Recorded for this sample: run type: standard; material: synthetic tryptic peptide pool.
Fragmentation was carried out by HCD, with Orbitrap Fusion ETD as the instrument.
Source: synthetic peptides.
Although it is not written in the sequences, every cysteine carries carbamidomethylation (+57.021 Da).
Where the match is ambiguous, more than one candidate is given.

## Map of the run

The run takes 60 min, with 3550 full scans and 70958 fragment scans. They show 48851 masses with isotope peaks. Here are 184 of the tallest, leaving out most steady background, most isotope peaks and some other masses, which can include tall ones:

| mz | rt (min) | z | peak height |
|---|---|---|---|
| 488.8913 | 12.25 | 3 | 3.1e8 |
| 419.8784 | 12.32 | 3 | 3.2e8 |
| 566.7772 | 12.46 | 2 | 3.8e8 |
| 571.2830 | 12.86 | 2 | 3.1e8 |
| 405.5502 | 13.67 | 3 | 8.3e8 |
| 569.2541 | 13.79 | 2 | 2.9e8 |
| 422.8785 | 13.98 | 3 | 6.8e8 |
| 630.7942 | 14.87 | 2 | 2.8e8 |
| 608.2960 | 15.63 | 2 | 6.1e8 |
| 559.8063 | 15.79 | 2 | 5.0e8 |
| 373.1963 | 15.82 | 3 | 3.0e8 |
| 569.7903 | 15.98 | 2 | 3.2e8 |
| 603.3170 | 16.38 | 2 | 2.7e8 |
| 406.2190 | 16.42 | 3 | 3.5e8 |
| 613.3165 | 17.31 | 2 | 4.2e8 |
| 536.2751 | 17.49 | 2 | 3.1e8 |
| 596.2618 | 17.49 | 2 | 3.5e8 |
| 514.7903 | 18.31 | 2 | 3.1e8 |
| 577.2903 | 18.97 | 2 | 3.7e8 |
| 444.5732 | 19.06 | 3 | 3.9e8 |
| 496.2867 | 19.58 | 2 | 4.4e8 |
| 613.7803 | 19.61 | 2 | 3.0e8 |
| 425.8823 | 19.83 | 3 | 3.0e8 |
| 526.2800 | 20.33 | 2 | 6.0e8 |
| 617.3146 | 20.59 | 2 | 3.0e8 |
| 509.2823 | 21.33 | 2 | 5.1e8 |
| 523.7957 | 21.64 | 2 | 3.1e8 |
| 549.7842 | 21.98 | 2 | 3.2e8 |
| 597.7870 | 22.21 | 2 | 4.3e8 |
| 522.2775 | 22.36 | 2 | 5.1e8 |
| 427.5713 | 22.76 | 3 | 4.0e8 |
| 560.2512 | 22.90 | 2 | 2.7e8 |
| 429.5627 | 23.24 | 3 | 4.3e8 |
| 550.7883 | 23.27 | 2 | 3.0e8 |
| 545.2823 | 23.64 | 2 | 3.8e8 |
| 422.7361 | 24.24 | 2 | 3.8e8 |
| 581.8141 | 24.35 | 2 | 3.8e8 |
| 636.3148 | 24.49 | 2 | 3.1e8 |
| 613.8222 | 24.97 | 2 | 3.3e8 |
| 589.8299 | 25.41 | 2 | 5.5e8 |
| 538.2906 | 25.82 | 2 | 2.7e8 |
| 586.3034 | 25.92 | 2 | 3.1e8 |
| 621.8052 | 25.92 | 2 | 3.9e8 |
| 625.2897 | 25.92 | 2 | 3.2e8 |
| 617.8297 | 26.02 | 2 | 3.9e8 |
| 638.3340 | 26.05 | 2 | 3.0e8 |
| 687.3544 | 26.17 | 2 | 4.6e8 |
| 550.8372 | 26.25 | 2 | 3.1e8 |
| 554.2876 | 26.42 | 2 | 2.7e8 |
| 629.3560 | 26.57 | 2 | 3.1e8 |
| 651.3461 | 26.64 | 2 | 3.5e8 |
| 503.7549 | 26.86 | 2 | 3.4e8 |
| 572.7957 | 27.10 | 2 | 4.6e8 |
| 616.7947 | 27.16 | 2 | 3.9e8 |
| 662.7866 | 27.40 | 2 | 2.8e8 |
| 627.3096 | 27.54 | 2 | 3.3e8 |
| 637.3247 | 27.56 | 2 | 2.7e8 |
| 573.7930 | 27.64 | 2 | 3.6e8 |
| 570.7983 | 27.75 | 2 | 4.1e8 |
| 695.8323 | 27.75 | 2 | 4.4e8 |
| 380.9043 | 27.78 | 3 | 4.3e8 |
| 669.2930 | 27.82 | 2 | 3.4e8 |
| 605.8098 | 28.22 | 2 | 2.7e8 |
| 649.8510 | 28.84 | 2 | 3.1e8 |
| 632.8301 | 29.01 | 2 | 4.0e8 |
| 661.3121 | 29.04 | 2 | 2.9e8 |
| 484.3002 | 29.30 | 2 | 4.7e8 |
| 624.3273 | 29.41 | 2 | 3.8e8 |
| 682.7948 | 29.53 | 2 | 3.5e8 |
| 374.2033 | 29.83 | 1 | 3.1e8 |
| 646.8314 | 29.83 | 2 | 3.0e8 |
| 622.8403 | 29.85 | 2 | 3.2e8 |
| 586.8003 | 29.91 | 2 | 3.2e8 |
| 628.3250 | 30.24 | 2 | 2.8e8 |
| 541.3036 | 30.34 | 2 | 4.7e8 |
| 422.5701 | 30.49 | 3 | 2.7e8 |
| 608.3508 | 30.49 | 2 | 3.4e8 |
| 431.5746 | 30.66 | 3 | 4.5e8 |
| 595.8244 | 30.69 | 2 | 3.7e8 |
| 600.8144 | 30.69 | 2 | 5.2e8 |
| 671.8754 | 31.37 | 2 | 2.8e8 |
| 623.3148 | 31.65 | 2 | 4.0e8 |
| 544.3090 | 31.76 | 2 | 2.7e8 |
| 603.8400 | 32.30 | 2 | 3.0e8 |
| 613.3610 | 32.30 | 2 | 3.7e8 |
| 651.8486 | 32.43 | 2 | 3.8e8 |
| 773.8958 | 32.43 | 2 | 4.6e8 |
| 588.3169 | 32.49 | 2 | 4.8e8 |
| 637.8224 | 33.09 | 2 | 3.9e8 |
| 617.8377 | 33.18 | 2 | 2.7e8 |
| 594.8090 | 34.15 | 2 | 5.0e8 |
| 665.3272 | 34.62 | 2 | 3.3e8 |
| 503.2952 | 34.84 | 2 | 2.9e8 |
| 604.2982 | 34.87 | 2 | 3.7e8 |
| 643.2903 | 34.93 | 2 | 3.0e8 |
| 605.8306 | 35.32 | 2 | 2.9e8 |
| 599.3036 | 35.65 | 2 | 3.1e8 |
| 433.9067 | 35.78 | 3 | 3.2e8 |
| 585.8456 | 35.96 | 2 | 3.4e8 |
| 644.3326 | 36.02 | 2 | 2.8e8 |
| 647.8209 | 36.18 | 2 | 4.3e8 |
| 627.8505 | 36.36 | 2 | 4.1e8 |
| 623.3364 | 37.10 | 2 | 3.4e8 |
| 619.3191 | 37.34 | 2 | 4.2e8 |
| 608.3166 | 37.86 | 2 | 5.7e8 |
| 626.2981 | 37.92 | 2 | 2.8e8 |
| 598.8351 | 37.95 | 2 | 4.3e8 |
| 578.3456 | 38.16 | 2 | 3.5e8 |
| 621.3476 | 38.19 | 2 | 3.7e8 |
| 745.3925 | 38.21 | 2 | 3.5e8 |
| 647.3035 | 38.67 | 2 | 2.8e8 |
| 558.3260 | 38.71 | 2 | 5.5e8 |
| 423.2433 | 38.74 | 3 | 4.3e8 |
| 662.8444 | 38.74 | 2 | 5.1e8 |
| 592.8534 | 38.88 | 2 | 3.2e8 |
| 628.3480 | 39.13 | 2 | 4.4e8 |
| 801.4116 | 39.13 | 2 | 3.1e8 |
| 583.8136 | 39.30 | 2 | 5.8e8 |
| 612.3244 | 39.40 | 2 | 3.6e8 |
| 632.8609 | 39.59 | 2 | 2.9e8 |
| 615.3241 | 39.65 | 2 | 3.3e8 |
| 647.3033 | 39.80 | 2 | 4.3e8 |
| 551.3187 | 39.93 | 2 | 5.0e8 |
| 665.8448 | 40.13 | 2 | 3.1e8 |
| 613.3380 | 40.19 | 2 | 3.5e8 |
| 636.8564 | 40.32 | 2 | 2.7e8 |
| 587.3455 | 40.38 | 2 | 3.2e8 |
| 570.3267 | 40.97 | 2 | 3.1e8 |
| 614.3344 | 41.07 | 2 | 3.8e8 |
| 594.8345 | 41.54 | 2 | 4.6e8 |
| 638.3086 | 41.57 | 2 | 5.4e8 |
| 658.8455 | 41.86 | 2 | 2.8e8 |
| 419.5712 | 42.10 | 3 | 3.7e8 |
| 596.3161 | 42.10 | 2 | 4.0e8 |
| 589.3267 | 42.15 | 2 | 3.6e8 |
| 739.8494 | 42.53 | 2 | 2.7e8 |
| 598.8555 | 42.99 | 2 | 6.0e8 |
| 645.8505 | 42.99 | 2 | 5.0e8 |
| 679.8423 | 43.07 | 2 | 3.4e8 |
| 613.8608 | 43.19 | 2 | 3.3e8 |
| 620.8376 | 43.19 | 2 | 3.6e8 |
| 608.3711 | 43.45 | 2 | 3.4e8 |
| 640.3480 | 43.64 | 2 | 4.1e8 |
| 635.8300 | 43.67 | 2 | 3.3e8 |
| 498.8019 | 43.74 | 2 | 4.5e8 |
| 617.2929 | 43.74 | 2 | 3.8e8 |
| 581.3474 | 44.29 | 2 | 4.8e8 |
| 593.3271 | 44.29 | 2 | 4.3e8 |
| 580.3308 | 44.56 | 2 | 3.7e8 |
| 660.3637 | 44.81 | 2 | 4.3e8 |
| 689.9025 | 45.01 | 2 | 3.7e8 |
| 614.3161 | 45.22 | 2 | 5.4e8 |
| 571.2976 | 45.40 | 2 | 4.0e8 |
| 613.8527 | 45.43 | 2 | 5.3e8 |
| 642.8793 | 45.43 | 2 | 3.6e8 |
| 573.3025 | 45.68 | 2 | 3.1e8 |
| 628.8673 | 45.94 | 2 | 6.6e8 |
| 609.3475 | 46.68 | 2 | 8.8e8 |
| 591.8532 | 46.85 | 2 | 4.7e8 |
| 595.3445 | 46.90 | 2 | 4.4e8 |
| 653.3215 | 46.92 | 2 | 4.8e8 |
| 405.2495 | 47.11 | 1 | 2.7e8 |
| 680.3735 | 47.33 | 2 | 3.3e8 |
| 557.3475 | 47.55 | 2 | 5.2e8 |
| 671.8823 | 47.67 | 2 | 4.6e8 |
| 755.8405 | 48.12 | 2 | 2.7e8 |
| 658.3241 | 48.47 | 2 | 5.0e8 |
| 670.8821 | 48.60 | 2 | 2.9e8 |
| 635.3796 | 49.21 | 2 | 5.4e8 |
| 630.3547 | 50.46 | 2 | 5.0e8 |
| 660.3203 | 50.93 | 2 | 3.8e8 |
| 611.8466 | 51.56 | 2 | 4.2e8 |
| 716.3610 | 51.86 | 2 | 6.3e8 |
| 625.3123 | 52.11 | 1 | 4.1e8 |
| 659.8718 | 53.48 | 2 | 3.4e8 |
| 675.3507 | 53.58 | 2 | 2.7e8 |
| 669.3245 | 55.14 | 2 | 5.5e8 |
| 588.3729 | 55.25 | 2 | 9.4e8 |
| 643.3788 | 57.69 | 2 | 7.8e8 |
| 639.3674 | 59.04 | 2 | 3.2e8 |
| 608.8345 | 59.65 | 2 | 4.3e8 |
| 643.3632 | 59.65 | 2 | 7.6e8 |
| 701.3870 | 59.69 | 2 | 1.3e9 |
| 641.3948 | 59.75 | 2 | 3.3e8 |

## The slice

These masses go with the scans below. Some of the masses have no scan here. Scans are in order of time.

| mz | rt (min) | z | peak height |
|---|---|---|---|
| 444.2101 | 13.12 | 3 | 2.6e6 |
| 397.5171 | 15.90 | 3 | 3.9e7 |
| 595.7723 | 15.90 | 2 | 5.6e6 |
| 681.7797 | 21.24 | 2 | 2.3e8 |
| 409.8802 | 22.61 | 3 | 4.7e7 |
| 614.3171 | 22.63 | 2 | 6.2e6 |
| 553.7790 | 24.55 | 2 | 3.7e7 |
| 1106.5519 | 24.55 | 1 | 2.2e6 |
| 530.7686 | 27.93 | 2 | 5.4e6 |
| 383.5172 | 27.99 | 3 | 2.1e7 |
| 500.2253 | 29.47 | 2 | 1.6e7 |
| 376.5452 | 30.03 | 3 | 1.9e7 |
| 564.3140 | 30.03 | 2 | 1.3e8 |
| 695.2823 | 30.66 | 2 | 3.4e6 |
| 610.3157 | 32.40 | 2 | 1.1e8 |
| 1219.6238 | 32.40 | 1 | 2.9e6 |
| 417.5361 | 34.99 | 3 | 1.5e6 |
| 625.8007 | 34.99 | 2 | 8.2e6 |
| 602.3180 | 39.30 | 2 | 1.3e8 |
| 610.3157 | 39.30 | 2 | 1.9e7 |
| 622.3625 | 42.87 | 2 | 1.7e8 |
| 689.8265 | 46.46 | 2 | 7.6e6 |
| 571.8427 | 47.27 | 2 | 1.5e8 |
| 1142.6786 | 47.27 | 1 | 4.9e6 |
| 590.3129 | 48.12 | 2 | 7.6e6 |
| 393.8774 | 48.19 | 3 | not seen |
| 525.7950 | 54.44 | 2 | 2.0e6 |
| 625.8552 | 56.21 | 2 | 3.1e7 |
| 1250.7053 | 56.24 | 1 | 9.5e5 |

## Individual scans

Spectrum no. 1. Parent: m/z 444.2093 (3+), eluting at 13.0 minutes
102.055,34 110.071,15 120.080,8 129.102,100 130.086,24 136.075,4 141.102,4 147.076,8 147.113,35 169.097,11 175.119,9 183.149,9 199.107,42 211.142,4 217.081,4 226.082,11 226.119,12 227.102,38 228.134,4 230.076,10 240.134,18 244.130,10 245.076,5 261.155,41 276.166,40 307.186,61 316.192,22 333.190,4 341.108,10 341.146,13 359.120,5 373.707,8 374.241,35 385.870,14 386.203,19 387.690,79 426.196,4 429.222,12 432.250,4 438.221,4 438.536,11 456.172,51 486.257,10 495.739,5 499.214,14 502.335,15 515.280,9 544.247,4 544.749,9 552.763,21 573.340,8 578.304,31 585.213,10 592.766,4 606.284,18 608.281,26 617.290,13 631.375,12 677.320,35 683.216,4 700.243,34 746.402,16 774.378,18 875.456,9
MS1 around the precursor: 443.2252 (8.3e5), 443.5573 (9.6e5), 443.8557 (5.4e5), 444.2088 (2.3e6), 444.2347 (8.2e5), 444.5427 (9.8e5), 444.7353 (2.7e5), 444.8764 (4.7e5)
Ion assignments: 129.10 = y1-H2O, 307.19 = y5-H2O++, 456.17 = b4, 199.11 = a2, 261.16 = y2, 227.10 = b2, 147.11 = y1, 374.24 = y3, 102.06 = imm. E, 700.24 = b6, 608.28 = y10-H2O++, 130.09 = y1-NH3, 316.19 = y5++, 552.76 = y9++, 746.40 = y6, 502.34 = y4, 617.29 = y10++, 341.15 = b3, 631.38 = y5, 429.22 = y7-H2O++, 438.54 = precursor-NH3+++, 486.26 = internal DEKI, 585.21 = b5, 230.08 = internal ND, 341.11 = internal END-H2O, 244.13 = y2-NH3, 875.46 = y7, 373.71 = y6++, 495.74 = y8++, 359.12 = internal END, 245.08 = internal DE, 544.25 = y9-NH3++, 683.22 = b6-NH3, 438.22 = y7++, 228.13 = internal IN, 592.77 = b10++, 217.08 = internal DE-CO
Ranking:
1. PENDEDEKINK, probability 99%

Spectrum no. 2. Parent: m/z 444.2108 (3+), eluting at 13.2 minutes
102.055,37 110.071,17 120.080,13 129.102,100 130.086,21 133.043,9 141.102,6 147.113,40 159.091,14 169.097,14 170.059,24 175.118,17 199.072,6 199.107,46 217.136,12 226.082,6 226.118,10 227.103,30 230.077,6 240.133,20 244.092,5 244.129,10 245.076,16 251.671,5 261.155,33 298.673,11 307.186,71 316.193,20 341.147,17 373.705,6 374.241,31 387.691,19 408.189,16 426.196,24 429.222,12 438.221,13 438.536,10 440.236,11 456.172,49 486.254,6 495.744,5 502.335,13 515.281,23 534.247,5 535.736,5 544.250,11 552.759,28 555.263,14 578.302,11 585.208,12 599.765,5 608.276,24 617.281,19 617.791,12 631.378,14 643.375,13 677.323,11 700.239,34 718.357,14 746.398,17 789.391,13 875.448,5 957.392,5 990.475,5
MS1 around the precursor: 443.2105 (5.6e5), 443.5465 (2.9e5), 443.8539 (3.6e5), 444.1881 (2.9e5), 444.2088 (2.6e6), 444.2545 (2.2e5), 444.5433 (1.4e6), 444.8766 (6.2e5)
The same precursor as scan 1 and at about the same time. Shared peaks include that scan's y5++, y6, y6++, y7, y7++, y8++, y9++ and y10++.
Ion assignments: 129.10 = y1-H2O, 307.19 = y5-H2O++, 456.17 = b4, 199.11 = a2, 147.11 = y1, 102.06 = imm. E, 700.24 = b6, 261.16 = y2, 374.24 = y3, 227.10 = b2, 552.76 = y9++, 608.28 = y10-H2O++, 130.09 = y1-NH3, 316.19 = y5++, 617.28 = y10++, 341.15 = b3, 746.40 = y6, 245.08 = internal DE, 631.38 = y5, 502.34 = y4, 438.22 = y7++, 429.22 = y7-H2O++, 585.21 = b5, 617.79 = y10++ M+1, 544.25 = y9-NH3++, 438.54 = precursor-NH3+++, 244.13 = y2-NH3, 230.08 = internal ND, 486.25 = internal DEKI, 226.08 = internal EN-H2O, 373.71 = y6++, 957.39 = b8, 535.74 = b9++, 495.74 = y8++, 244.09 = internal EN, 251.67 = y4++, 990.48 = y8, 875.45 = y7
Ranking:
1. PENDEDEKINK, probability 99%

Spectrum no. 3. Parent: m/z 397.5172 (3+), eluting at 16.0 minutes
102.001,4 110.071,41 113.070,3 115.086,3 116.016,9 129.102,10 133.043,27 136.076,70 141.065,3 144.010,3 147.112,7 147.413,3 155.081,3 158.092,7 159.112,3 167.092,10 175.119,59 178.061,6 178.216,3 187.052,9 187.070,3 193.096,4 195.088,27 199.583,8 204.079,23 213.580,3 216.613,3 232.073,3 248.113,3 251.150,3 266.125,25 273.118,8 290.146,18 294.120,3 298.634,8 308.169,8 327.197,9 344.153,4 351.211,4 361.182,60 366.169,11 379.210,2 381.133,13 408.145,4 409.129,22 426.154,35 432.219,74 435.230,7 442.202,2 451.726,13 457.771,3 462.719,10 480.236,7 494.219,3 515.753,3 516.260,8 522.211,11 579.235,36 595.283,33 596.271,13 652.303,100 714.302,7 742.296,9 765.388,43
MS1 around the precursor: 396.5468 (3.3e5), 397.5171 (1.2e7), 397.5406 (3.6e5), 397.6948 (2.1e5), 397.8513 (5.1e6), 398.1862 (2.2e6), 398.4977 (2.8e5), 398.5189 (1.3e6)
Ion assignments: 652.30 = y6, 432.22 = y4, 136.08 = imm. Y, 361.18 = y3, 175.12 = y1, 765.39 = y7, 110.07 = imm. H, 426.15 = b4, 595.28 = y5, 195.09 = internal GH, 133.04 = a1, 266.13 = internal AGH, 204.08 = a2, 290.15 = y2, 451.73 = y8++, 167.09 = internal GH-CO, 308.17 = internal GHL, 273.12 = y2-NH3, 298.63 = b6++, 158.09 = y1-NH3, 480.24 = y9++, 408.15 = b4-H2O, 344.15 = y3-NH3, 187.07 = internal AD, 213.58 = b4++, 515.75 = y10++, 251.15 = internal HL, 216.61 = y4++, 232.07 = b2, 379.21 = internal AGHL, 442.20 = b9-H2O++
Ranking:
1. CAGHLGYAADR, probability 99%

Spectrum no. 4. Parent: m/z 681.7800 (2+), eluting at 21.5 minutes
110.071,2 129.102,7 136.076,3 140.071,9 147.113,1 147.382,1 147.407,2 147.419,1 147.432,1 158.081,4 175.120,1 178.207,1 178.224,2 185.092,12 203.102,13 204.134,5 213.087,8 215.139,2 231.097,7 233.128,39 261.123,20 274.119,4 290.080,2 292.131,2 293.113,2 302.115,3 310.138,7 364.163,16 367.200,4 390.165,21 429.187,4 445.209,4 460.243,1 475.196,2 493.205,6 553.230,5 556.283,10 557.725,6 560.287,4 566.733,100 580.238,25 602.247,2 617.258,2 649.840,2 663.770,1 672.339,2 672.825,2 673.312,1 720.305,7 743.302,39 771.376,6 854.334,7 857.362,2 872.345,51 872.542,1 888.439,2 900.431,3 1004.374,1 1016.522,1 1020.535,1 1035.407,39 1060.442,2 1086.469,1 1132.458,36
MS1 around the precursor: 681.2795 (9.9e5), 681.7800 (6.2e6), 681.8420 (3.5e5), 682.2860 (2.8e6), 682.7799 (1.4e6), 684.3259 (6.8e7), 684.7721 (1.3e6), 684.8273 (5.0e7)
Ion assignments: 566.73 = y9++, 872.35 = y7, 1035.41 = y8, 233.13 = internal PY-CO, 743.30 = y6, 1132.46 = y9, 580.24 = y5, 390.17 = internal PYE, 261.12 = internal PY, 364.16 = y3, 203.10 = a2, 213.09 = b2-H2O, 854.33 = y7-H2O, 129.10 = y1-H2O, 310.14 = b3-H2O, 231.10 = b2, 493.21 = y4, 557.73 = y9-H2O++, 204.13 = y2, 553.23 = internal PYEY, 136.08 = imm. Y, 602.25 = b5-H2O, 617.26 = y10++, 475.20 = y4-H2O, 290.08 = internal EC, 293.11 = internal YE, 147.11 = y1
Ranking:
1. ETPYEYSECGK, probability 99%

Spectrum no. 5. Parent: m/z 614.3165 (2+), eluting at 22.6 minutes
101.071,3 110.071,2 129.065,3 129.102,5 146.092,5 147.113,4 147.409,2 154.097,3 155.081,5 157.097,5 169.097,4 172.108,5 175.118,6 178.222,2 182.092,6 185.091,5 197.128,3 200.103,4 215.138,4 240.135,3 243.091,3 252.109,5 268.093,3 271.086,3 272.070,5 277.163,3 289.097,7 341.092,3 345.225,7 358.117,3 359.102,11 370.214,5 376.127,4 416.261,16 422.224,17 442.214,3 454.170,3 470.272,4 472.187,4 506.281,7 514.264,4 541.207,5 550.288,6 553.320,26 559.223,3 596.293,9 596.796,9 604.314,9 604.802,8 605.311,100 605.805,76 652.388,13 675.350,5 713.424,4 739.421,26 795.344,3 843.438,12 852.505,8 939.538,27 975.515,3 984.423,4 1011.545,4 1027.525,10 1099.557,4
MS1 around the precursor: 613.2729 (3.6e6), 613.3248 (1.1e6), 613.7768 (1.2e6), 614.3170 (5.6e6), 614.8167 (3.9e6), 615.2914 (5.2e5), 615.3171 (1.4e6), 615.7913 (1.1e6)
Ion assignments: 605.31 = precursor-H2O++, 605.81 = precursor-NH3++, 939.54 = y9, 739.42 = y7, 553.32 = y5, 416.26 = y4, 652.39 = y6, 359.10 = b3-NH3, 852.51 = y8, 345.23 = y3, 289.10 = b2, 175.12 = y1, 550.29 = y10++, 272.07 = b2-NH3, 370.21 = y7++, 472.19 = b4-NH3, 470.27 = y9++, 1099.56 = y10, 376.13 = b3, 271.09 = b2-H2O, 129.07 = internal AG, 559.22 = b5-NH3, 795.34 = b7-NH3, 277.16 = y5++, 358.12 = b3-H2O, 101.07 = a1, 110.07 = imm. H
Ranking:
1. QCSLSVHAGIR, probability 99%

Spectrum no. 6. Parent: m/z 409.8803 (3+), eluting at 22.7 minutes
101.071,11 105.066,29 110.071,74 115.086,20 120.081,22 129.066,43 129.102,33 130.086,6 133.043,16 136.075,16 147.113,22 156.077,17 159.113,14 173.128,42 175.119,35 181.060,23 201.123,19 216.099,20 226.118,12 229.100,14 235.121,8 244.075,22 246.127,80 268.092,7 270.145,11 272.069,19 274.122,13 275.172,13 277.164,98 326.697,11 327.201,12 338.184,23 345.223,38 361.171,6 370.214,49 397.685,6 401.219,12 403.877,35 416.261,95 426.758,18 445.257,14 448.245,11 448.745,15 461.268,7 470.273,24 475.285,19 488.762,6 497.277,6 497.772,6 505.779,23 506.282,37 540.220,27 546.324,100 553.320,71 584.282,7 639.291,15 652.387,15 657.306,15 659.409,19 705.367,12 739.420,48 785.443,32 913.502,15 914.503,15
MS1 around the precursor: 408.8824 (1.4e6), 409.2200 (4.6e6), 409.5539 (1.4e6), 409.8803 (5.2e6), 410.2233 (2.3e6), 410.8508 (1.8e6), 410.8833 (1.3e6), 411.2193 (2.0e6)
Same neutral mass as scan 5, in a different charge state and at about the same time. Recurring here: that scan's y3, y4, y5, y5++, y6, y7, y7++ and y9++.
Ion assignments: 277.16 = y5++, 416.26 = y4, 110.07 = imm. H, 553.32 = y5, 370.21 = y7++, 739.42 = y7, 129.07 = internal AG, 173.13 = internal SL-CO, 345.22 = y3, 403.88 = precursor-H2O+++, 175.12 = y1, 470.27 = y9++, 201.12 = internal SL, 272.07 = b2-NH3, 426.76 = y8++, 133.04 = imm. C(cam), 652.39 = y6, 657.31 = b6-H2O, 101.07 = a1, 326.70 = y6++, 461.27 = y9-H2O++, 397.69 = b7-H2O++
Ranking:
1. QCSLSVHAGIR, probability 99%

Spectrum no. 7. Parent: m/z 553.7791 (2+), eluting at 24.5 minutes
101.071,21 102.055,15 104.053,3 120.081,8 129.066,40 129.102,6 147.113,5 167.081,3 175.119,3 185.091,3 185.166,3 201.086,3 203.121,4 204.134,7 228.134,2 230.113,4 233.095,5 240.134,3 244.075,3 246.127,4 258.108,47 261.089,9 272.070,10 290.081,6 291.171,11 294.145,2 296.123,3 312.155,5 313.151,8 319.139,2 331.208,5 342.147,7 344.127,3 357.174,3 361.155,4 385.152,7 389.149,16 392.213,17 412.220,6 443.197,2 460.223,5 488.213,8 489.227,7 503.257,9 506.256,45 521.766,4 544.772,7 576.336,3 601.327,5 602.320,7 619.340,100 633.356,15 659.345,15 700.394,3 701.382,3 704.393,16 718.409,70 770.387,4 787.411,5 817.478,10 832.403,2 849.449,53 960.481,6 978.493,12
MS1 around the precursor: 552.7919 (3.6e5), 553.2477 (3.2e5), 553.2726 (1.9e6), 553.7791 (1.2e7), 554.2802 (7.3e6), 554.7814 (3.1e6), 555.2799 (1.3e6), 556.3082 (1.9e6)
Ion assignments: 619.34 = y6, 718.41 = y7, 849.45 = y8, 258.11 = b3, 506.26 = y5, 129.07 = b2, 101.07 = a2, 392.21 = y4, 389.15 = b4, 102.06 = imm. E, 978.49 = y9, 261.09 = internal EM, 488.21 = b5, 544.77 = precursor-H2O++, 204.13 = y2, 489.23 = y5-NH3, 602.32 = y6-NH3, 129.10 = y1-H2O, 460.22 = a5, 233.10 = internal EM-CO, 601.33 = y6-H2O, 147.11 = y1, 361.16 = a4, 230.11 = a3, 104.05 = imm. M, 700.39 = y7-H2O, 701.38 = y7-NH3, 201.09 = internal AE, 228.13 = internal IN
Ranking:
1. GAEMVINTSGK, probability 99%

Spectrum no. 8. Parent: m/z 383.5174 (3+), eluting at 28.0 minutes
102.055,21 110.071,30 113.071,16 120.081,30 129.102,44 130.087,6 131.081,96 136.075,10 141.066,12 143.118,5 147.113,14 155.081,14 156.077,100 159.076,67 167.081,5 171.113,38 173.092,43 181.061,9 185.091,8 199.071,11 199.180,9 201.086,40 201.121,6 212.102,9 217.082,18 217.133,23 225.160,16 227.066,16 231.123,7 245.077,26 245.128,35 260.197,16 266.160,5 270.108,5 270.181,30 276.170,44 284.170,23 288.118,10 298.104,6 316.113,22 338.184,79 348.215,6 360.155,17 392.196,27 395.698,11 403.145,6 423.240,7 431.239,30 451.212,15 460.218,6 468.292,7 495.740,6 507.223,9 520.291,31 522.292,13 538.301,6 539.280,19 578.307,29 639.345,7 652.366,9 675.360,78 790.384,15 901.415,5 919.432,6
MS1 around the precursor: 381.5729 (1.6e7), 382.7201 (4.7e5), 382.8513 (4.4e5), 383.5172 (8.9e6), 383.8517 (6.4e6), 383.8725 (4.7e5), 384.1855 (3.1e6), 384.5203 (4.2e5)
Ion assignments: 156.08 = y1, 131.08 = a2, 338.18 = y5++, 675.36 = y5, 159.08 = b2, 276.17 = internal FK, 173.09 = internal AE-CO, 201.09 = internal AE, 245.13 = internal PF, 520.29 = internal PFFK, 431.24 = y3, 110.07 = imm. H, 120.08 = imm. F, 578.31 = y4, 392.20 = internal PFF, 245.08 = internal ED, 284.17 = y2, 217.13 = internal PF-CO, 316.11 = internal AED, 102.06 = imm. E, 217.08 = internal ED-CO, 360.16 = internal DPF, 227.07 = internal ED-H2O, 790.38 = y6, 451.21 = y7-H2O++, 141.07 = b2-H2O, 395.70 = y6++, 288.12 = internal SAE, 212.10 = b3-H2O, 507.22 = internal DPFF, 423.24 = internal FFK, 403.15 = internal SAED, 460.22 = y7++, 495.74 = y8++, 919.43 = y7, 298.10 = internal AED-H2O, 266.16 = y2-H2O, 270.11 = internal SAE-H2O, 901.42 = y7-H2O
Ranking:
1. ASAEDPFFKH, probability 99%

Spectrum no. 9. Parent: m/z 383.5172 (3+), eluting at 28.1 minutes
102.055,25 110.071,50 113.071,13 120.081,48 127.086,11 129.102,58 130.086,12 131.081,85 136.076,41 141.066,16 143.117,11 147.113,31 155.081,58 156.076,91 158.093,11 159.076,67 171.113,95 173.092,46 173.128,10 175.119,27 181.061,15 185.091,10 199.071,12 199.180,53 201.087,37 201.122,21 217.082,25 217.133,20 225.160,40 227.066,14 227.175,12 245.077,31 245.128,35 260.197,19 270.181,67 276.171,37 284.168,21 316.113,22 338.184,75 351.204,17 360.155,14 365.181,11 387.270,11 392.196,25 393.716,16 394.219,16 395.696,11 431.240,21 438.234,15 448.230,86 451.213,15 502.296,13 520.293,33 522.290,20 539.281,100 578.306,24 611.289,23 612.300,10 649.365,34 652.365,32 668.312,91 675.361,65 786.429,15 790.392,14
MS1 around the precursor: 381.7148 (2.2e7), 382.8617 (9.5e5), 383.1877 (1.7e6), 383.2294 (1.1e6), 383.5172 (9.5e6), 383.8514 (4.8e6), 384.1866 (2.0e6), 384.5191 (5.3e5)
Same precursor as scan 8 and at about the same time. Recurring here: that scan's y1, y2, y3, y4, y5, y5++, y6 and y6++.
Ion assignments: 156.08 = y1, 131.08 = a2, 338.18 = y5++, 159.08 = b2, 675.36 = y5, 110.07 = imm. H, 120.08 = imm. F, 520.29 = internal PFFK, 102.06 = imm. E, 392.20 = internal PFF, 578.31 = y4, 316.11 = internal AED, 431.24 = y3, 284.17 = y2, 141.07 = b2-H2O, 451.21 = y7-H2O++, 790.39 = y6, 360.16 = internal DPF, 395.70 = y6++
Ranking:
1. ASAEDPFFKH, probability 99%

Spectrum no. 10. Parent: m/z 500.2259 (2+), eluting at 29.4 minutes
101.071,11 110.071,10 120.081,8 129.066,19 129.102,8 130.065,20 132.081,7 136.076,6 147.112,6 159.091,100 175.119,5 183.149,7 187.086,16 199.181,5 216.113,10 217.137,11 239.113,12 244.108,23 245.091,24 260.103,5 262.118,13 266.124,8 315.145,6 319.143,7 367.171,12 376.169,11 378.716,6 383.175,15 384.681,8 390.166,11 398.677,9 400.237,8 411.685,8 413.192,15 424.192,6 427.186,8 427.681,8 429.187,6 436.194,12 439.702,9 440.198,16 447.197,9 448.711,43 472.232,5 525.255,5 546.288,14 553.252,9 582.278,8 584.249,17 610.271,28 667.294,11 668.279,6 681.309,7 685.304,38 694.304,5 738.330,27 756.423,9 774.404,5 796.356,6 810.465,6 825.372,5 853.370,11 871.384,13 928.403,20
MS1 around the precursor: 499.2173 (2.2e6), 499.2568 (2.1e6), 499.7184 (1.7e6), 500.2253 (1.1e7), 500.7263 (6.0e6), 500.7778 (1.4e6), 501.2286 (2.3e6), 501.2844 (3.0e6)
Ion assignments: 159.09 = imm. W, 685.30 = y6, 738.33 = b7, 244.11 = y2-H2O, 928.40 = y8, 129.07 = b2, 262.12 = y2, 871.38 = y7, 367.17 = internal THQ, 239.11 = internal TH, 436.19 = y7++, 101.07 = a2, 853.37 = y7-H2O, 667.29 = y6-H2O, 110.07 = imm. H, 553.25 = b5, 447.20 = y4, 427.19 = y7-H2O++, 266.12 = internal HQ, 427.68 = y7-NH3++, 319.14 = y3, 681.31 = b6, 315.15 = b3, 429.19 = y4-H2O, 424.19 = internal THQG, 668.28 = y6-NH3, 525.26 = a5
Ranking:
1. AGWTHQGWG, probability 99%

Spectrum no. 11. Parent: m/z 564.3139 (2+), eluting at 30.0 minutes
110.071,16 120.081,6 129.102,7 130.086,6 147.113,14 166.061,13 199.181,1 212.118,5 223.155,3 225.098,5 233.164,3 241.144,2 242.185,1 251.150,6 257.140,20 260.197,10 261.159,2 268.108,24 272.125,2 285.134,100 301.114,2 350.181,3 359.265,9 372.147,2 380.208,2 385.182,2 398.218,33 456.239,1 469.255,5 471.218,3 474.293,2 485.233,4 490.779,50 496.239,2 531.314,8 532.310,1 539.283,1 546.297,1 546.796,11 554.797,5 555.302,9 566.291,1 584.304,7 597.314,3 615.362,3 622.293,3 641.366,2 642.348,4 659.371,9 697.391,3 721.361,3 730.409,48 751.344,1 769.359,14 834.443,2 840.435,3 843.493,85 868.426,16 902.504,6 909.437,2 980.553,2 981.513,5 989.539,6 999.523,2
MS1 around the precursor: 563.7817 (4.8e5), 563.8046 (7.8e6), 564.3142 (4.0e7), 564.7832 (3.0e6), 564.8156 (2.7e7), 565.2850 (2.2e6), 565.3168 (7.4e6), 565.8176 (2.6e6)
Ion assignments: 285.13 = b2, 843.49 = y8, 490.78 = y9++, 730.41 = y7, 398.22 = b3, 257.14 = a2, 110.07 = imm. H, 868.43 = b8, 769.36 = b7, 147.11 = y1, 260.20 = y2, 359.27 = y3, 555.30 = precursor-H2O++, 659.37 = y6, 531.31 = y5, 129.10 = y1-H2O, 130.09 = y1-NH3, 120.08 = imm. F, 251.15 = internal HL, 981.51 = b9, 469.26 = b4, 642.35 = y6-NH3, 597.31 = b5, 223.16 = internal HL-CO, 840.44 = a8, 385.18 = b7++, 380.21 = b3-H2O, 980.55 = y9, 641.37 = y6-H2O, 301.11 = internal QGD, 272.13 = internal GDV, 372.15 = internal AQGD, 474.29 = y4, 242.19 = y2-H2O, 532.31 = y5 M+1
Ranking:
1. FHLAQGDVLK, probability 99%

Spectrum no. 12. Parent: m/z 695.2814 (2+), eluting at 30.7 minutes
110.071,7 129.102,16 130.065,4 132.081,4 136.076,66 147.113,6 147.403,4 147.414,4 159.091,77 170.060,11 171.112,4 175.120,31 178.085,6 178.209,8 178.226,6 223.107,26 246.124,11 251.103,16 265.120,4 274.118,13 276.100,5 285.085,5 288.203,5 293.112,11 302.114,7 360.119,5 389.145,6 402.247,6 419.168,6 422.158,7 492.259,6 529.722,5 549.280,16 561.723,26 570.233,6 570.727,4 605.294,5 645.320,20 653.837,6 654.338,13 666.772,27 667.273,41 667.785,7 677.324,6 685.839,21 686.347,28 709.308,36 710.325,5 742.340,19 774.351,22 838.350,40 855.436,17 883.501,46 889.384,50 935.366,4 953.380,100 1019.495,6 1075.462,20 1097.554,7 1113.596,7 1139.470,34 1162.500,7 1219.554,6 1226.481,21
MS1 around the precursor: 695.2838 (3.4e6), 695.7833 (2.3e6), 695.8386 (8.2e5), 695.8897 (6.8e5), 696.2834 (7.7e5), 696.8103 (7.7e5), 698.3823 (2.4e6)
Ion assignments: 953.38 = y7, 159.09 = imm. W, 136.08 = imm. Y, 889.38 = y7-CH4SO, 838.35 = y6, 709.31 = y5, 1139.47 = y8, 175.12 = y1, 561.72 = y8-NH3++, 223.11 = a2, 774.35 = y6-CH4SO, 1226.48 = y9, 1075.46 = y8-CH4SO, 645.32 = y5-CH4SO, 549.28 = y4, 251.10 = b2, 274.12 = internal SW, 246.12 = internal SW-CO, 1162.50 = y9-CH4SO, 302.11 = internal WD, 389.15 = internal SWD, 419.17 = b3-H2O, 570.23 = y8++, 402.25 = y3, 288.20 = y2, 570.73 = y8++ M+1, 935.37 = y7-H2O
Ranking:
1. YSWDECM[Oxidation]NLR, probability 99%

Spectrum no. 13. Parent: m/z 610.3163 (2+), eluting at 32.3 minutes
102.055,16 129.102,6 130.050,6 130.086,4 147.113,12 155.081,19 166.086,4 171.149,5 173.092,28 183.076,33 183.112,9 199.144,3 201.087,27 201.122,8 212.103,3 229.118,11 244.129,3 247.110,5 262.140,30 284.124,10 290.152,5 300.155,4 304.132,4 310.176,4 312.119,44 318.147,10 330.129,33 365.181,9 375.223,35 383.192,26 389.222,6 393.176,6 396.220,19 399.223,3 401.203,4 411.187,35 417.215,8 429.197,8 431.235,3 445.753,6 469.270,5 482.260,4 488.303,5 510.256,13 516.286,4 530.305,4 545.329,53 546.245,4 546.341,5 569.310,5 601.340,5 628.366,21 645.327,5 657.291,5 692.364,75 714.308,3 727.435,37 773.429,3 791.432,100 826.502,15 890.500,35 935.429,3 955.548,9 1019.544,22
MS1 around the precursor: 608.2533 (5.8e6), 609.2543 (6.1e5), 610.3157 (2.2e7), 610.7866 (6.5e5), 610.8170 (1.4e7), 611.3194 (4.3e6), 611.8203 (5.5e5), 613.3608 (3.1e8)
Ion assignments: 791.43 = y7, 692.36 = y6, 545.33 = y5, 312.12 = b3-H2O, 727.44 = y7-CH4SO, 890.50 = y8, 375.22 = y3, 411.19 = b4-H2O, 330.13 = b3, 183.08 = b2-H2O, 262.14 = y2, 173.09 = a2, 201.09 = b2, 1019.54 = y9, 628.37 = y6-CH4SO, 396.22 = y7++, 102.06 = a1, 826.50 = y8-CH4SO, 147.11 = y1, 229.12 = internal EV, 318.15 = internal M[Oxidation]GI, 955.55 = y9-CH4SO, 429.20 = b4, 417.22 = internal VM[Oxidation]GI, 201.12 = internal EV-CO, 445.75 = y8++, 129.10 = y1-H2O, 488.30 = y4, 546.34 = y5 M+1, 247.11 = internal VM[Oxidation], 171.15 = internal VV-CO, 657.29 = b6-H2O, 304.13 = internal VM[Oxidation]G, 130.09 = y1-NH3, 401.20 = a4, 300.16 = internal AEV, 714.31 = b7-H2O, 431.24 = internal M[Oxidation]GII, 399.22 = internal AEVV, 199.14 = internal VV, 244.13 = y2-H2O, 773.43 = y7-H2O
Ranking:
1. EAEVVM[Oxidation]GIIDK, probability 99%

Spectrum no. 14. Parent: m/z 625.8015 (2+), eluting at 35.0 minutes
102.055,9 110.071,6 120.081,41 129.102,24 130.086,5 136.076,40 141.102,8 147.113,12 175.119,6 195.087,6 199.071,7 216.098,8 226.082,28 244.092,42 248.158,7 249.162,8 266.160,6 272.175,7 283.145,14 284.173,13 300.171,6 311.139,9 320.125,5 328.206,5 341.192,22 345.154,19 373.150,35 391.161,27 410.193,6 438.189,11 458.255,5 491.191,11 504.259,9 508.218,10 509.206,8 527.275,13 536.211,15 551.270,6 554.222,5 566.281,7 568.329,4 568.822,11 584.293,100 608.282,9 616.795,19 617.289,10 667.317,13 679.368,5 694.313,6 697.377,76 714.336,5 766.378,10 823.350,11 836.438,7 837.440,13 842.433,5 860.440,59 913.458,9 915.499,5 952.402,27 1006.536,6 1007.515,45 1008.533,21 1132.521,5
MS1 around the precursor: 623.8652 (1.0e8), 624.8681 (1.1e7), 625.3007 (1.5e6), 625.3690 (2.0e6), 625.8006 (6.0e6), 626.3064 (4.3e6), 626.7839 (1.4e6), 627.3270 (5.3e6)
Ion assignments: 584.29 = y5, 697.38 = y6, 860.44 = y7, 1007.52 = y8, 244.09 = b2, 120.08 = imm. F, 136.08 = imm. Y, 373.15 = b3-H2O, 226.08 = b2-H2O, 391.16 = b3, 129.10 = y1-H2O, 341.19 = y3, 1008.53 = y8 M+1, 616.80 = precursor-H2O++, 536.21 = b4-H2O, 283.15 = internal FY-CO, 284.17 = y2, 527.28 = y4, 667.32 = b5, 147.11 = y1, 438.19 = internal GWGH, 617.29 = precursor-NH3++, 102.06 = a1, 504.26 = y8++, 311.14 = internal FY, 216.10 = a2, 266.16 = y2-H2O, 110.07 = imm. H, 195.09 = internal GH, 554.22 = b4, 130.09 = y1-NH3
Ranking:
1. ENFYIGWGHK, probability 99%

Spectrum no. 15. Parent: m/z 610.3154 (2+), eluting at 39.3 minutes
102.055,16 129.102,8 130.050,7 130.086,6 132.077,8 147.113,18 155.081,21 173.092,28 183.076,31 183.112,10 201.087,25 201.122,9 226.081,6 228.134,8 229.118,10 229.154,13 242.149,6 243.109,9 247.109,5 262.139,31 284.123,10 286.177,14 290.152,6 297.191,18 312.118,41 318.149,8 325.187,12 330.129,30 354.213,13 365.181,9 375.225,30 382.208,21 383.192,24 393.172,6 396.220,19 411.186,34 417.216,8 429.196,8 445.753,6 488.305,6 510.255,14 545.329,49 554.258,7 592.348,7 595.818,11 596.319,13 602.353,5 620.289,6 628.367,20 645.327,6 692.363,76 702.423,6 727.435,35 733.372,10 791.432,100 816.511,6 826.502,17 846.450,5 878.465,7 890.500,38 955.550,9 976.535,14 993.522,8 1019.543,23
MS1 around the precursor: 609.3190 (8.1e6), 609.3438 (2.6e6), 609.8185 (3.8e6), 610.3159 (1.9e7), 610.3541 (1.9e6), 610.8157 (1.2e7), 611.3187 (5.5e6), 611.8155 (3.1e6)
Same precursor as scan 13, but 7 min later. Shared peaks include scan 13's y4, y5, y6, y7, y7++, y8, y8++ and y9.
Ion assignments: 791.43 = y7, 692.36 = y6, 545.33 = y5, 312.12 = b3-H2O, 890.50 = y8, 727.44 = y7-CH4SO, 411.19 = b4-H2O, 183.08 = b2-H2O, 262.14 = y2, 375.23 = y3, 330.13 = b3, 173.09 = a2, 201.09 = b2, 1019.54 = y9, 628.37 = y6-CH4SO, 396.22 = y7++, 147.11 = y1, 826.50 = y8-CH4SO, 102.06 = a1, 510.26 = b5-H2O, 229.12 = internal EV, 955.55 = y9-CH4SO, 201.12 = internal EV-CO, 129.10 = y1-H2O, 318.15 = internal M[Oxidation]GI, 417.22 = internal VM[Oxidation]GI, 429.20 = b4, 445.75 = y8++, 130.09 = y1-NH3, 488.31 = y4, 247.11 = internal VM[Oxidation]
Ranking:
1. EAEVVM[Oxidation]GIIDK, probability 99%

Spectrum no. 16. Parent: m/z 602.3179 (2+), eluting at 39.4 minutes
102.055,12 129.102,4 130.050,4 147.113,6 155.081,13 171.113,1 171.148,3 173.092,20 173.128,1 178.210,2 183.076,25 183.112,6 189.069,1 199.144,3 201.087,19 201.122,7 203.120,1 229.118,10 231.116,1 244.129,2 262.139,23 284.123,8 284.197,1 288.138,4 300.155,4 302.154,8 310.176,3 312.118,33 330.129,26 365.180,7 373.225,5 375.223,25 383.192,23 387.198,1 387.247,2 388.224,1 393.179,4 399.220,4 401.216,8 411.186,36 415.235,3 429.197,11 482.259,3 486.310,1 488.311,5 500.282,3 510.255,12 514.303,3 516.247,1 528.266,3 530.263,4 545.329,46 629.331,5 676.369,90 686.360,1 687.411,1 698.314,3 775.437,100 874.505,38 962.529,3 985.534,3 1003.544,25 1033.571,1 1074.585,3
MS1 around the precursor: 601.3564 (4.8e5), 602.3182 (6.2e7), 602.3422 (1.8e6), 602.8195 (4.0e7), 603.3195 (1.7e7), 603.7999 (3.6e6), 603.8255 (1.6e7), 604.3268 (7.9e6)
Against scan 15, this peptide measures about 15.99 Da lighter. The peaks in common include scan 15's b2, b3, b4, y1, y2, y3, y4 and y5. Moved by the same mass, divided by the ion's charge: scan 15's y6 to 676.37, y7 to 775.44, y7++ to 388.22, y8 to 874.51, y9 to 1003.54.
Ion assignments: 775.44 = y7, 676.37 = y6, 545.33 = y5, 874.51 = y8, 411.19 = b4-H2O, 312.12 = b3-H2O, 330.13 = b3, 375.22 = y3, 1003.54 = y9, 183.08 = b2-H2O, 262.14 = y2, 173.09 = a2, 201.09 = b2, 510.26 = b5-H2O, 102.06 = a1, 429.20 = b4, 229.12 = internal EV, 302.15 = internal MGI, 401.22 = internal VMGI, 201.12 = internal EV-CO, 147.11 = y1, 488.31 = y4, 129.10 = y1-H2O, 288.14 = internal VMG, 399.22 = internal AEVV, 300.16 = internal AEV, 171.15 = internal VV-CO, 1074.59 = y10, 985.53 = y9-H2O, 199.14 = internal VV, 415.24 = internal MGII, 528.27 = b5, 698.31 = b7-H2O, 244.13 = y2-H2O, 388.22 = y7++, 171.11 = internal GI, 203.12 = internal VM-CO, 284.20 = internal GII, 231.12 = internal VM, 189.07 = internal MG
Ranking:
1. EAEVVMGIIDK, probability 99%

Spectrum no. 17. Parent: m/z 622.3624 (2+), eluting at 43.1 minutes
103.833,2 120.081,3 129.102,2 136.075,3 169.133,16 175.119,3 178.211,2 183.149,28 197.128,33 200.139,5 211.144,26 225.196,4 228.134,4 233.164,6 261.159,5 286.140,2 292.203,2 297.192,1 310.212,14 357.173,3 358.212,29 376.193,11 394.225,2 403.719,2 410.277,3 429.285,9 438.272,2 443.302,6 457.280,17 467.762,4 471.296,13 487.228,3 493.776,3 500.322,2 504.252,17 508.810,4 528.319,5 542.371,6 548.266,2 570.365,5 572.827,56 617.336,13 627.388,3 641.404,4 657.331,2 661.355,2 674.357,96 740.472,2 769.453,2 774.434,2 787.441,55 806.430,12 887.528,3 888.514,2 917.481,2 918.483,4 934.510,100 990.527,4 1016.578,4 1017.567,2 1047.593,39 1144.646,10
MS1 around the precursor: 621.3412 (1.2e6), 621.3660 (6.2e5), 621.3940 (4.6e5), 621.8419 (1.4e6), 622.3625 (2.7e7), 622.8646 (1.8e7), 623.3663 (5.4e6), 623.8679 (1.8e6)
Ion assignments: 934.51 = y9, 674.36 = y7, 572.83 = y11++, 787.44 = y8, 1047.59 = y10, 197.13 = b2, 358.21 = internal PIF, 183.15 = internal PI-CO, 211.14 = internal PI, 504.25 = y5, 457.28 = b4, 169.13 = a2, 310.21 = b3, 471.30 = internal PIFL, 617.34 = y6, 376.19 = y4, 1144.65 = y11, 429.29 = a4, 542.37 = a5, 233.16 = internal IF-CO, 570.37 = b5, 528.32 = internal PIFLG, 261.16 = internal IF, 641.40 = internal PIFLGI, 467.76 = y9++, 120.08 = imm. F, 487.23 = y5-NH3, 175.12 = y1, 627.39 = b6, 292.20 = b3-H2O, 657.33 = y7-NH3, 394.23 = y8++, 917.48 = y9-NH3, 740.47 = b7
Ranking:
1. VPIFLGIQGGSR, probability 99%

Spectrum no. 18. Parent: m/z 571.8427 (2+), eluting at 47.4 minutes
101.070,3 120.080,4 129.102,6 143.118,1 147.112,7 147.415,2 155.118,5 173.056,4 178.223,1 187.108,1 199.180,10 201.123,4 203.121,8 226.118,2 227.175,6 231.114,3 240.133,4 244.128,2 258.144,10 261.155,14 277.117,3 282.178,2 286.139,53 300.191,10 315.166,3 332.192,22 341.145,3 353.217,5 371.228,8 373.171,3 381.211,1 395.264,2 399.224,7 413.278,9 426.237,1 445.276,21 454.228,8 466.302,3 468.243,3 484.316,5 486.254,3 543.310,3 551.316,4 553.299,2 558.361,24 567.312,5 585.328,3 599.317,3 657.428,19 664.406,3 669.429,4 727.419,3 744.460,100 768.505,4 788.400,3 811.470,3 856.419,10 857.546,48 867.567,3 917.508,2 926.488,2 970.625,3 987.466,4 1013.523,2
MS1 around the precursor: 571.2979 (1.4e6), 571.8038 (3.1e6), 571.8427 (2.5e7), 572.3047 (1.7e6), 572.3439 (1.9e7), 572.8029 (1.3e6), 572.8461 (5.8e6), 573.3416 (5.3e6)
Ion assignments: 744.46 = y7, 286.14 = b3, 857.55 = y8, 558.36 = y5, 332.19 = y3, 445.28 = y4, 657.43 = y6, 261.16 = y2, 199.18 = internal II-CO, 258.14 = a3, 300.19 = internal ISV, 413.28 = internal IISV, 371.23 = a4, 399.22 = b4, 147.11 = y1, 227.18 = internal II, 129.10 = y1-H2O, 567.31 = b6-H2O, 173.06 = b2, 201.12 = internal IS, 585.33 = b6, 315.17 = y3-NH3, 486.25 = b5, 468.24 = b5-H2O, 970.63 = y9, 244.13 = y2-NH3, 282.18 = internal ISV-H2O, 381.21 = b4-H2O, 187.11 = internal SV
Ranking:
1. GDIISVIIANK, probability 99%

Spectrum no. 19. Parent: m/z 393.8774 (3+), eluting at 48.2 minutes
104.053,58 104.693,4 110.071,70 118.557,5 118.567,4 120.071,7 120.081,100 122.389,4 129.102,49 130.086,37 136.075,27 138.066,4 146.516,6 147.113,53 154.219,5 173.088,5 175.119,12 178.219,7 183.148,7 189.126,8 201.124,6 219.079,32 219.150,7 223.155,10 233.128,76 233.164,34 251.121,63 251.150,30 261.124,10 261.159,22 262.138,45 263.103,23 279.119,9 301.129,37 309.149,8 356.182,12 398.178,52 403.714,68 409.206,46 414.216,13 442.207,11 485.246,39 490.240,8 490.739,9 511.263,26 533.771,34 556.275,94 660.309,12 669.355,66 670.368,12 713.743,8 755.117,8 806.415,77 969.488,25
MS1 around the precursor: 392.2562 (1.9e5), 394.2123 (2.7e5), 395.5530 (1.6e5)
Ion assignments: 120.08 = imm. F, 556.28 = y4, 806.42 = y6, 233.13 = internal PY-CO, 110.07 = imm. H, 403.71 = y6++, 669.36 = y5, 147.11 = y1, 398.18 = internal PYH, 129.10 = y1-H2O, 409.21 = y3, 262.14 = y2, 485.25 = y7++, 301.13 = internal YH, 130.09 = y1-NH3, 533.77 = y8++, 233.16 = internal IF-CO, 251.15 = internal HI, 136.08 = imm. Y, 511.26 = b4, 969.49 = y7, 263.10 = internal FD, 261.16 = internal IF, 414.22 = internal YHI, 670.37 = y5 M+1, 356.18 = y8+++, 261.12 = internal PY, 223.16 = internal HI-CO, 183.15 = a2
Ranking:
1. LPYHIFFDK, probability 99%

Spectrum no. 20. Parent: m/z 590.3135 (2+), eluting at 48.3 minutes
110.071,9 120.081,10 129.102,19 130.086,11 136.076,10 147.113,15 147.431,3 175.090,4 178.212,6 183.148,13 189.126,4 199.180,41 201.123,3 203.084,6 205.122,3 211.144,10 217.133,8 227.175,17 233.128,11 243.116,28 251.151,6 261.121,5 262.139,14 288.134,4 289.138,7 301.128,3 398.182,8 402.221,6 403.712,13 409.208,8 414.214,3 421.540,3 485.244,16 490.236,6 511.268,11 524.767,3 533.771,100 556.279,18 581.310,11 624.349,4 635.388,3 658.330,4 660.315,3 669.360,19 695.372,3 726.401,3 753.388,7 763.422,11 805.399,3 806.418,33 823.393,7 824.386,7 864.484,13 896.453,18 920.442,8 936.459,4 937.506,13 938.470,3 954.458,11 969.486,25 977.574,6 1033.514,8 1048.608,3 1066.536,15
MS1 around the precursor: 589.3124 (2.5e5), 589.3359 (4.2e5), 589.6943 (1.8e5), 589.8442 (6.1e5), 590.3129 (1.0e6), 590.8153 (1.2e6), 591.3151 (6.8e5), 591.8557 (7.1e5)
Same neutral mass as scan 19, at another charge and at about the same time. Recurring here: that scan's y3, y4, y5, y6, y6++, y7, y7++ and y8++.
Ion assignments: 533.77 = y8++, 806.42 = y6, 969.49 = y7, 129.10 = y1-H2O, 669.36 = y5, 556.28 = y4, 485.24 = y7++, 1066.54 = y8, 147.11 = y1, 262.14 = y2, 403.71 = y6++, 183.15 = a2, 581.31 = precursor-H2O++, 130.09 = y1-NH3, 511.27 = b4, 233.13 = internal PY-CO, 120.08 = imm. F, 211.14 = b2, 136.08 = imm. Y, 110.07 = imm. H, 409.21 = y3, 398.18 = internal PYH, 1033.51 = b8, 251.15 = internal HI, 261.12 = internal PY, 658.33 = internal PYHIF, 624.35 = b5, 301.13 = internal YH, 414.21 = internal YHI, 524.77 = y8-H2O++, 805.40 = internal PYHIFF
Ranking:
1. LPYHIFFDK, probability 99%

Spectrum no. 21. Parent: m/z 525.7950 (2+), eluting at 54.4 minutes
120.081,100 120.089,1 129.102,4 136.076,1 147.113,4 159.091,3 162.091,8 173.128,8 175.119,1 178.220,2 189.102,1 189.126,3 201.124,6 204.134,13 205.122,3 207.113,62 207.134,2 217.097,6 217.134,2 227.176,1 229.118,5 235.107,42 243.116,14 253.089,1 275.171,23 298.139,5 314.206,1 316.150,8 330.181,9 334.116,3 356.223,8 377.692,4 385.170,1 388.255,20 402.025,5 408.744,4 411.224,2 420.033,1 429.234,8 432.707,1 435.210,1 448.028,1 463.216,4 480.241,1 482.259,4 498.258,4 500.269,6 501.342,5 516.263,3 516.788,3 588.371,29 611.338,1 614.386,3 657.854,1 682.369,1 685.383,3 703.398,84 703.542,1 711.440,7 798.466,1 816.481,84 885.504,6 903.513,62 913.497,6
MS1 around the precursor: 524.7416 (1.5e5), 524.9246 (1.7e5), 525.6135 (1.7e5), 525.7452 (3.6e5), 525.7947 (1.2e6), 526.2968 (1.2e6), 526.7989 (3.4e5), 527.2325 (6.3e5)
Ion assignments: 120.08 = imm. F, 703.40 = y7, 816.48 = y8, 903.51 = y9, 207.11 = a2, 235.11 = b2, 588.37 = y6, 275.17 = y3, 388.26 = y4, 204.13 = y2, 330.18 = b3-H2O, 173.13 = internal SI-CO, 316.15 = internal SID, 429.23 = internal IDSI, 885.50 = y9-H2O, 201.12 = internal SI, 217.10 = b2-H2O, 501.34 = y5, 298.14 = internal SID-H2O, 229.12 = internal ID, 147.11 = y1, 129.10 = y1-H2O, 463.22 = b4, 408.74 = y8++, 685.38 = y7-H2O, 516.79 = precursor-H2O++, 314.21 = internal SIL, 798.47 = y8-H2O, 227.18 = internal IL
Ranking:
1. FSIDSILAGK, probability 99%

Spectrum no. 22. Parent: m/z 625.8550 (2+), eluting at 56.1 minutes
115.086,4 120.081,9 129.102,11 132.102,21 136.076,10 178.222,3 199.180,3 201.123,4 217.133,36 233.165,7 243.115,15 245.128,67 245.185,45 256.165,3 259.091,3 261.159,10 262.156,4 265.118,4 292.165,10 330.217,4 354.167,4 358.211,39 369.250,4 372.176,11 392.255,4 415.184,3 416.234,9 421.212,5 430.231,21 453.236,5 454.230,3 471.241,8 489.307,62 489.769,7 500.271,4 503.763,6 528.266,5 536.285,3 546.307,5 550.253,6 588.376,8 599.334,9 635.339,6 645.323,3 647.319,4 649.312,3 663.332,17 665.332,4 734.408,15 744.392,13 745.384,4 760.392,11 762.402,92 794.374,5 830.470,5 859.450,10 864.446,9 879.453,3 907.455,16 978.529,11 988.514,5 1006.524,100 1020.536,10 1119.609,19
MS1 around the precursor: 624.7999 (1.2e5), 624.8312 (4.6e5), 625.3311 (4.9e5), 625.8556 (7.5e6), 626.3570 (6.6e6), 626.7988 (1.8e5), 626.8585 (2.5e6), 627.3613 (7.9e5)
Ion assignments: 1006.52 = b8, 762.40 = b6, 245.13 = internal PF, 489.31 = y4, 245.19 = y2, 358.21 = internal PFL, 217.13 = internal PF-CO, 430.23 = b7++, 132.10 = y1, 1119.61 = b9, 663.33 = b5, 734.41 = a6, 744.39 = b6-H2O, 978.53 = a8, 372.18 = internal EEL, 292.17 = b2, 136.08 = imm. Y, 261.16 = internal FL, 859.45 = b7, 120.08 = imm. F, 471.24 = internal EELV, 588.38 = y5, 233.17 = internal FL-CO, 550.25 = b4, 503.76 = b8++, 635.34 = a5, 421.21 = b3, 988.51 = b8-H2O, 354.17 = internal EEL-H2O, 745.38 = b6-NH3, 392.26 = y3, 500.27 = internal KEEL, 645.32 = b5-H2O, 259.09 = internal EE
Ranking:
1. YKEELVPFLL, probability 99%

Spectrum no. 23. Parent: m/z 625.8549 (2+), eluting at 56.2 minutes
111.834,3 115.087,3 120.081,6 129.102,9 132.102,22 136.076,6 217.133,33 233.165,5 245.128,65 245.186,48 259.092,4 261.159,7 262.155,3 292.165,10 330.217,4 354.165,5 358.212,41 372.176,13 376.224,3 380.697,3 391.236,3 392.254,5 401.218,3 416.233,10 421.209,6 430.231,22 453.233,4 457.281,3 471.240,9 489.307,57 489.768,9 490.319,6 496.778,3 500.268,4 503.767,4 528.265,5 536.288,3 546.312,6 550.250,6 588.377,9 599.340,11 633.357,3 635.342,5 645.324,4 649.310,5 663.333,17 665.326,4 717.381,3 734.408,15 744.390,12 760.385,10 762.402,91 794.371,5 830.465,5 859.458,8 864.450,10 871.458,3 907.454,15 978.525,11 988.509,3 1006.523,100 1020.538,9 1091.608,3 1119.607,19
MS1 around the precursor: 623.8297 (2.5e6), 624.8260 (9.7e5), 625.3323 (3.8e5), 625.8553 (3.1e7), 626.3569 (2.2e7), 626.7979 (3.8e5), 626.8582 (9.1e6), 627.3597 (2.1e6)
The same precursor as scan 22 and at about the same time. Recurring here: scan 22's b8, b8++, b9, y1, y2, y3, y4 and y5.
Ion assignments: 1006.52 = b8, 762.40 = b6, 245.13 = internal PF, 489.31 = y4, 245.19 = y2, 358.21 = internal PFL, 217.13 = internal PF-CO, 430.23 = b7++, 132.10 = y1, 1119.61 = b9, 663.33 = b5, 734.41 = a6, 372.18 = internal EEL, 744.39 = b6-H2O, 978.53 = a8, 292.17 = b2, 471.24 = internal EELV, 588.38 = y5, 859.46 = b7, 261.16 = internal FL, 136.08 = imm. Y, 550.25 = b4, 421.21 = b3, 120.08 = imm. F, 233.17 = internal FL-CO, 392.25 = y3, 635.34 = a5, 354.17 = internal EEL-H2O, 645.32 = b5-H2O, 500.27 = internal KEEL, 259.09 = internal EE, 503.77 = b8++, 1091.61 = a9, 457.28 = internal LVPF, 988.51 = b8-H2O
Ranking:
1. YKEELVPFLL, probability 99%

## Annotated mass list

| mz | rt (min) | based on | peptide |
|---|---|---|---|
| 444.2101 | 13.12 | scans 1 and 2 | PENDEDEKINK |
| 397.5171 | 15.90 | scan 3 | CAGHLGYAADR |
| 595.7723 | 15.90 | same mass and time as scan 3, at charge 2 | CAGHLGYAADR |
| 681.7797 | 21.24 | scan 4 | ETPYEYSECGK |
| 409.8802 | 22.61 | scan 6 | QCSLSVHAGIR |
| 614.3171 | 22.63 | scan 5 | QCSLSVHAGIR |
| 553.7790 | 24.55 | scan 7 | GAEMVINTSGK |
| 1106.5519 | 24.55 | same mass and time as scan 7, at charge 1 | GAEMVINTSGK |
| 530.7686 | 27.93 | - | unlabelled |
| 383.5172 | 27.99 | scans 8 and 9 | ASAEDPFFKH |
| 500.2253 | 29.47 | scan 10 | AGWTHQGWG |
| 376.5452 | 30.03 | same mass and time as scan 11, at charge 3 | FHLAQGDVLK |
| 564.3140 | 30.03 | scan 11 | FHLAQGDVLK |
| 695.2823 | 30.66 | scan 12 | YSWDECM[Oxidation]NLR |
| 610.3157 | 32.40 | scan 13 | EAEVVM[Oxidation]GIIDK |
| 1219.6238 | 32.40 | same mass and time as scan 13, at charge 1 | EAEVVM[Oxidation]GIIDK |
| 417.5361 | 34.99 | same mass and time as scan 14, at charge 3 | ENFYIGWGHK |
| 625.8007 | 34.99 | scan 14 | ENFYIGWGHK |
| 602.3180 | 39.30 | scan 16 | EAEVVMGIIDK |
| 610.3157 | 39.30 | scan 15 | EAEVVM[Oxidation]GIIDK |
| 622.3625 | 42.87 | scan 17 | VPIFLGIQGGSR |
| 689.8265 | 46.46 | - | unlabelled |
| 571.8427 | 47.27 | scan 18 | GDIISVIIANK |
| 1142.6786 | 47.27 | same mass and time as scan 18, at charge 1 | GDIISVIIANK |
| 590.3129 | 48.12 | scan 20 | LPYHIFFDK |
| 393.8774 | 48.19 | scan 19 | LPYHIFFDK |
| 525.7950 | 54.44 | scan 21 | FSIDSILAGK |
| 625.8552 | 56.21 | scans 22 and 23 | YKEELVPFLL |
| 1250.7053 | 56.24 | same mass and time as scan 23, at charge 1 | YKEELVPFLL |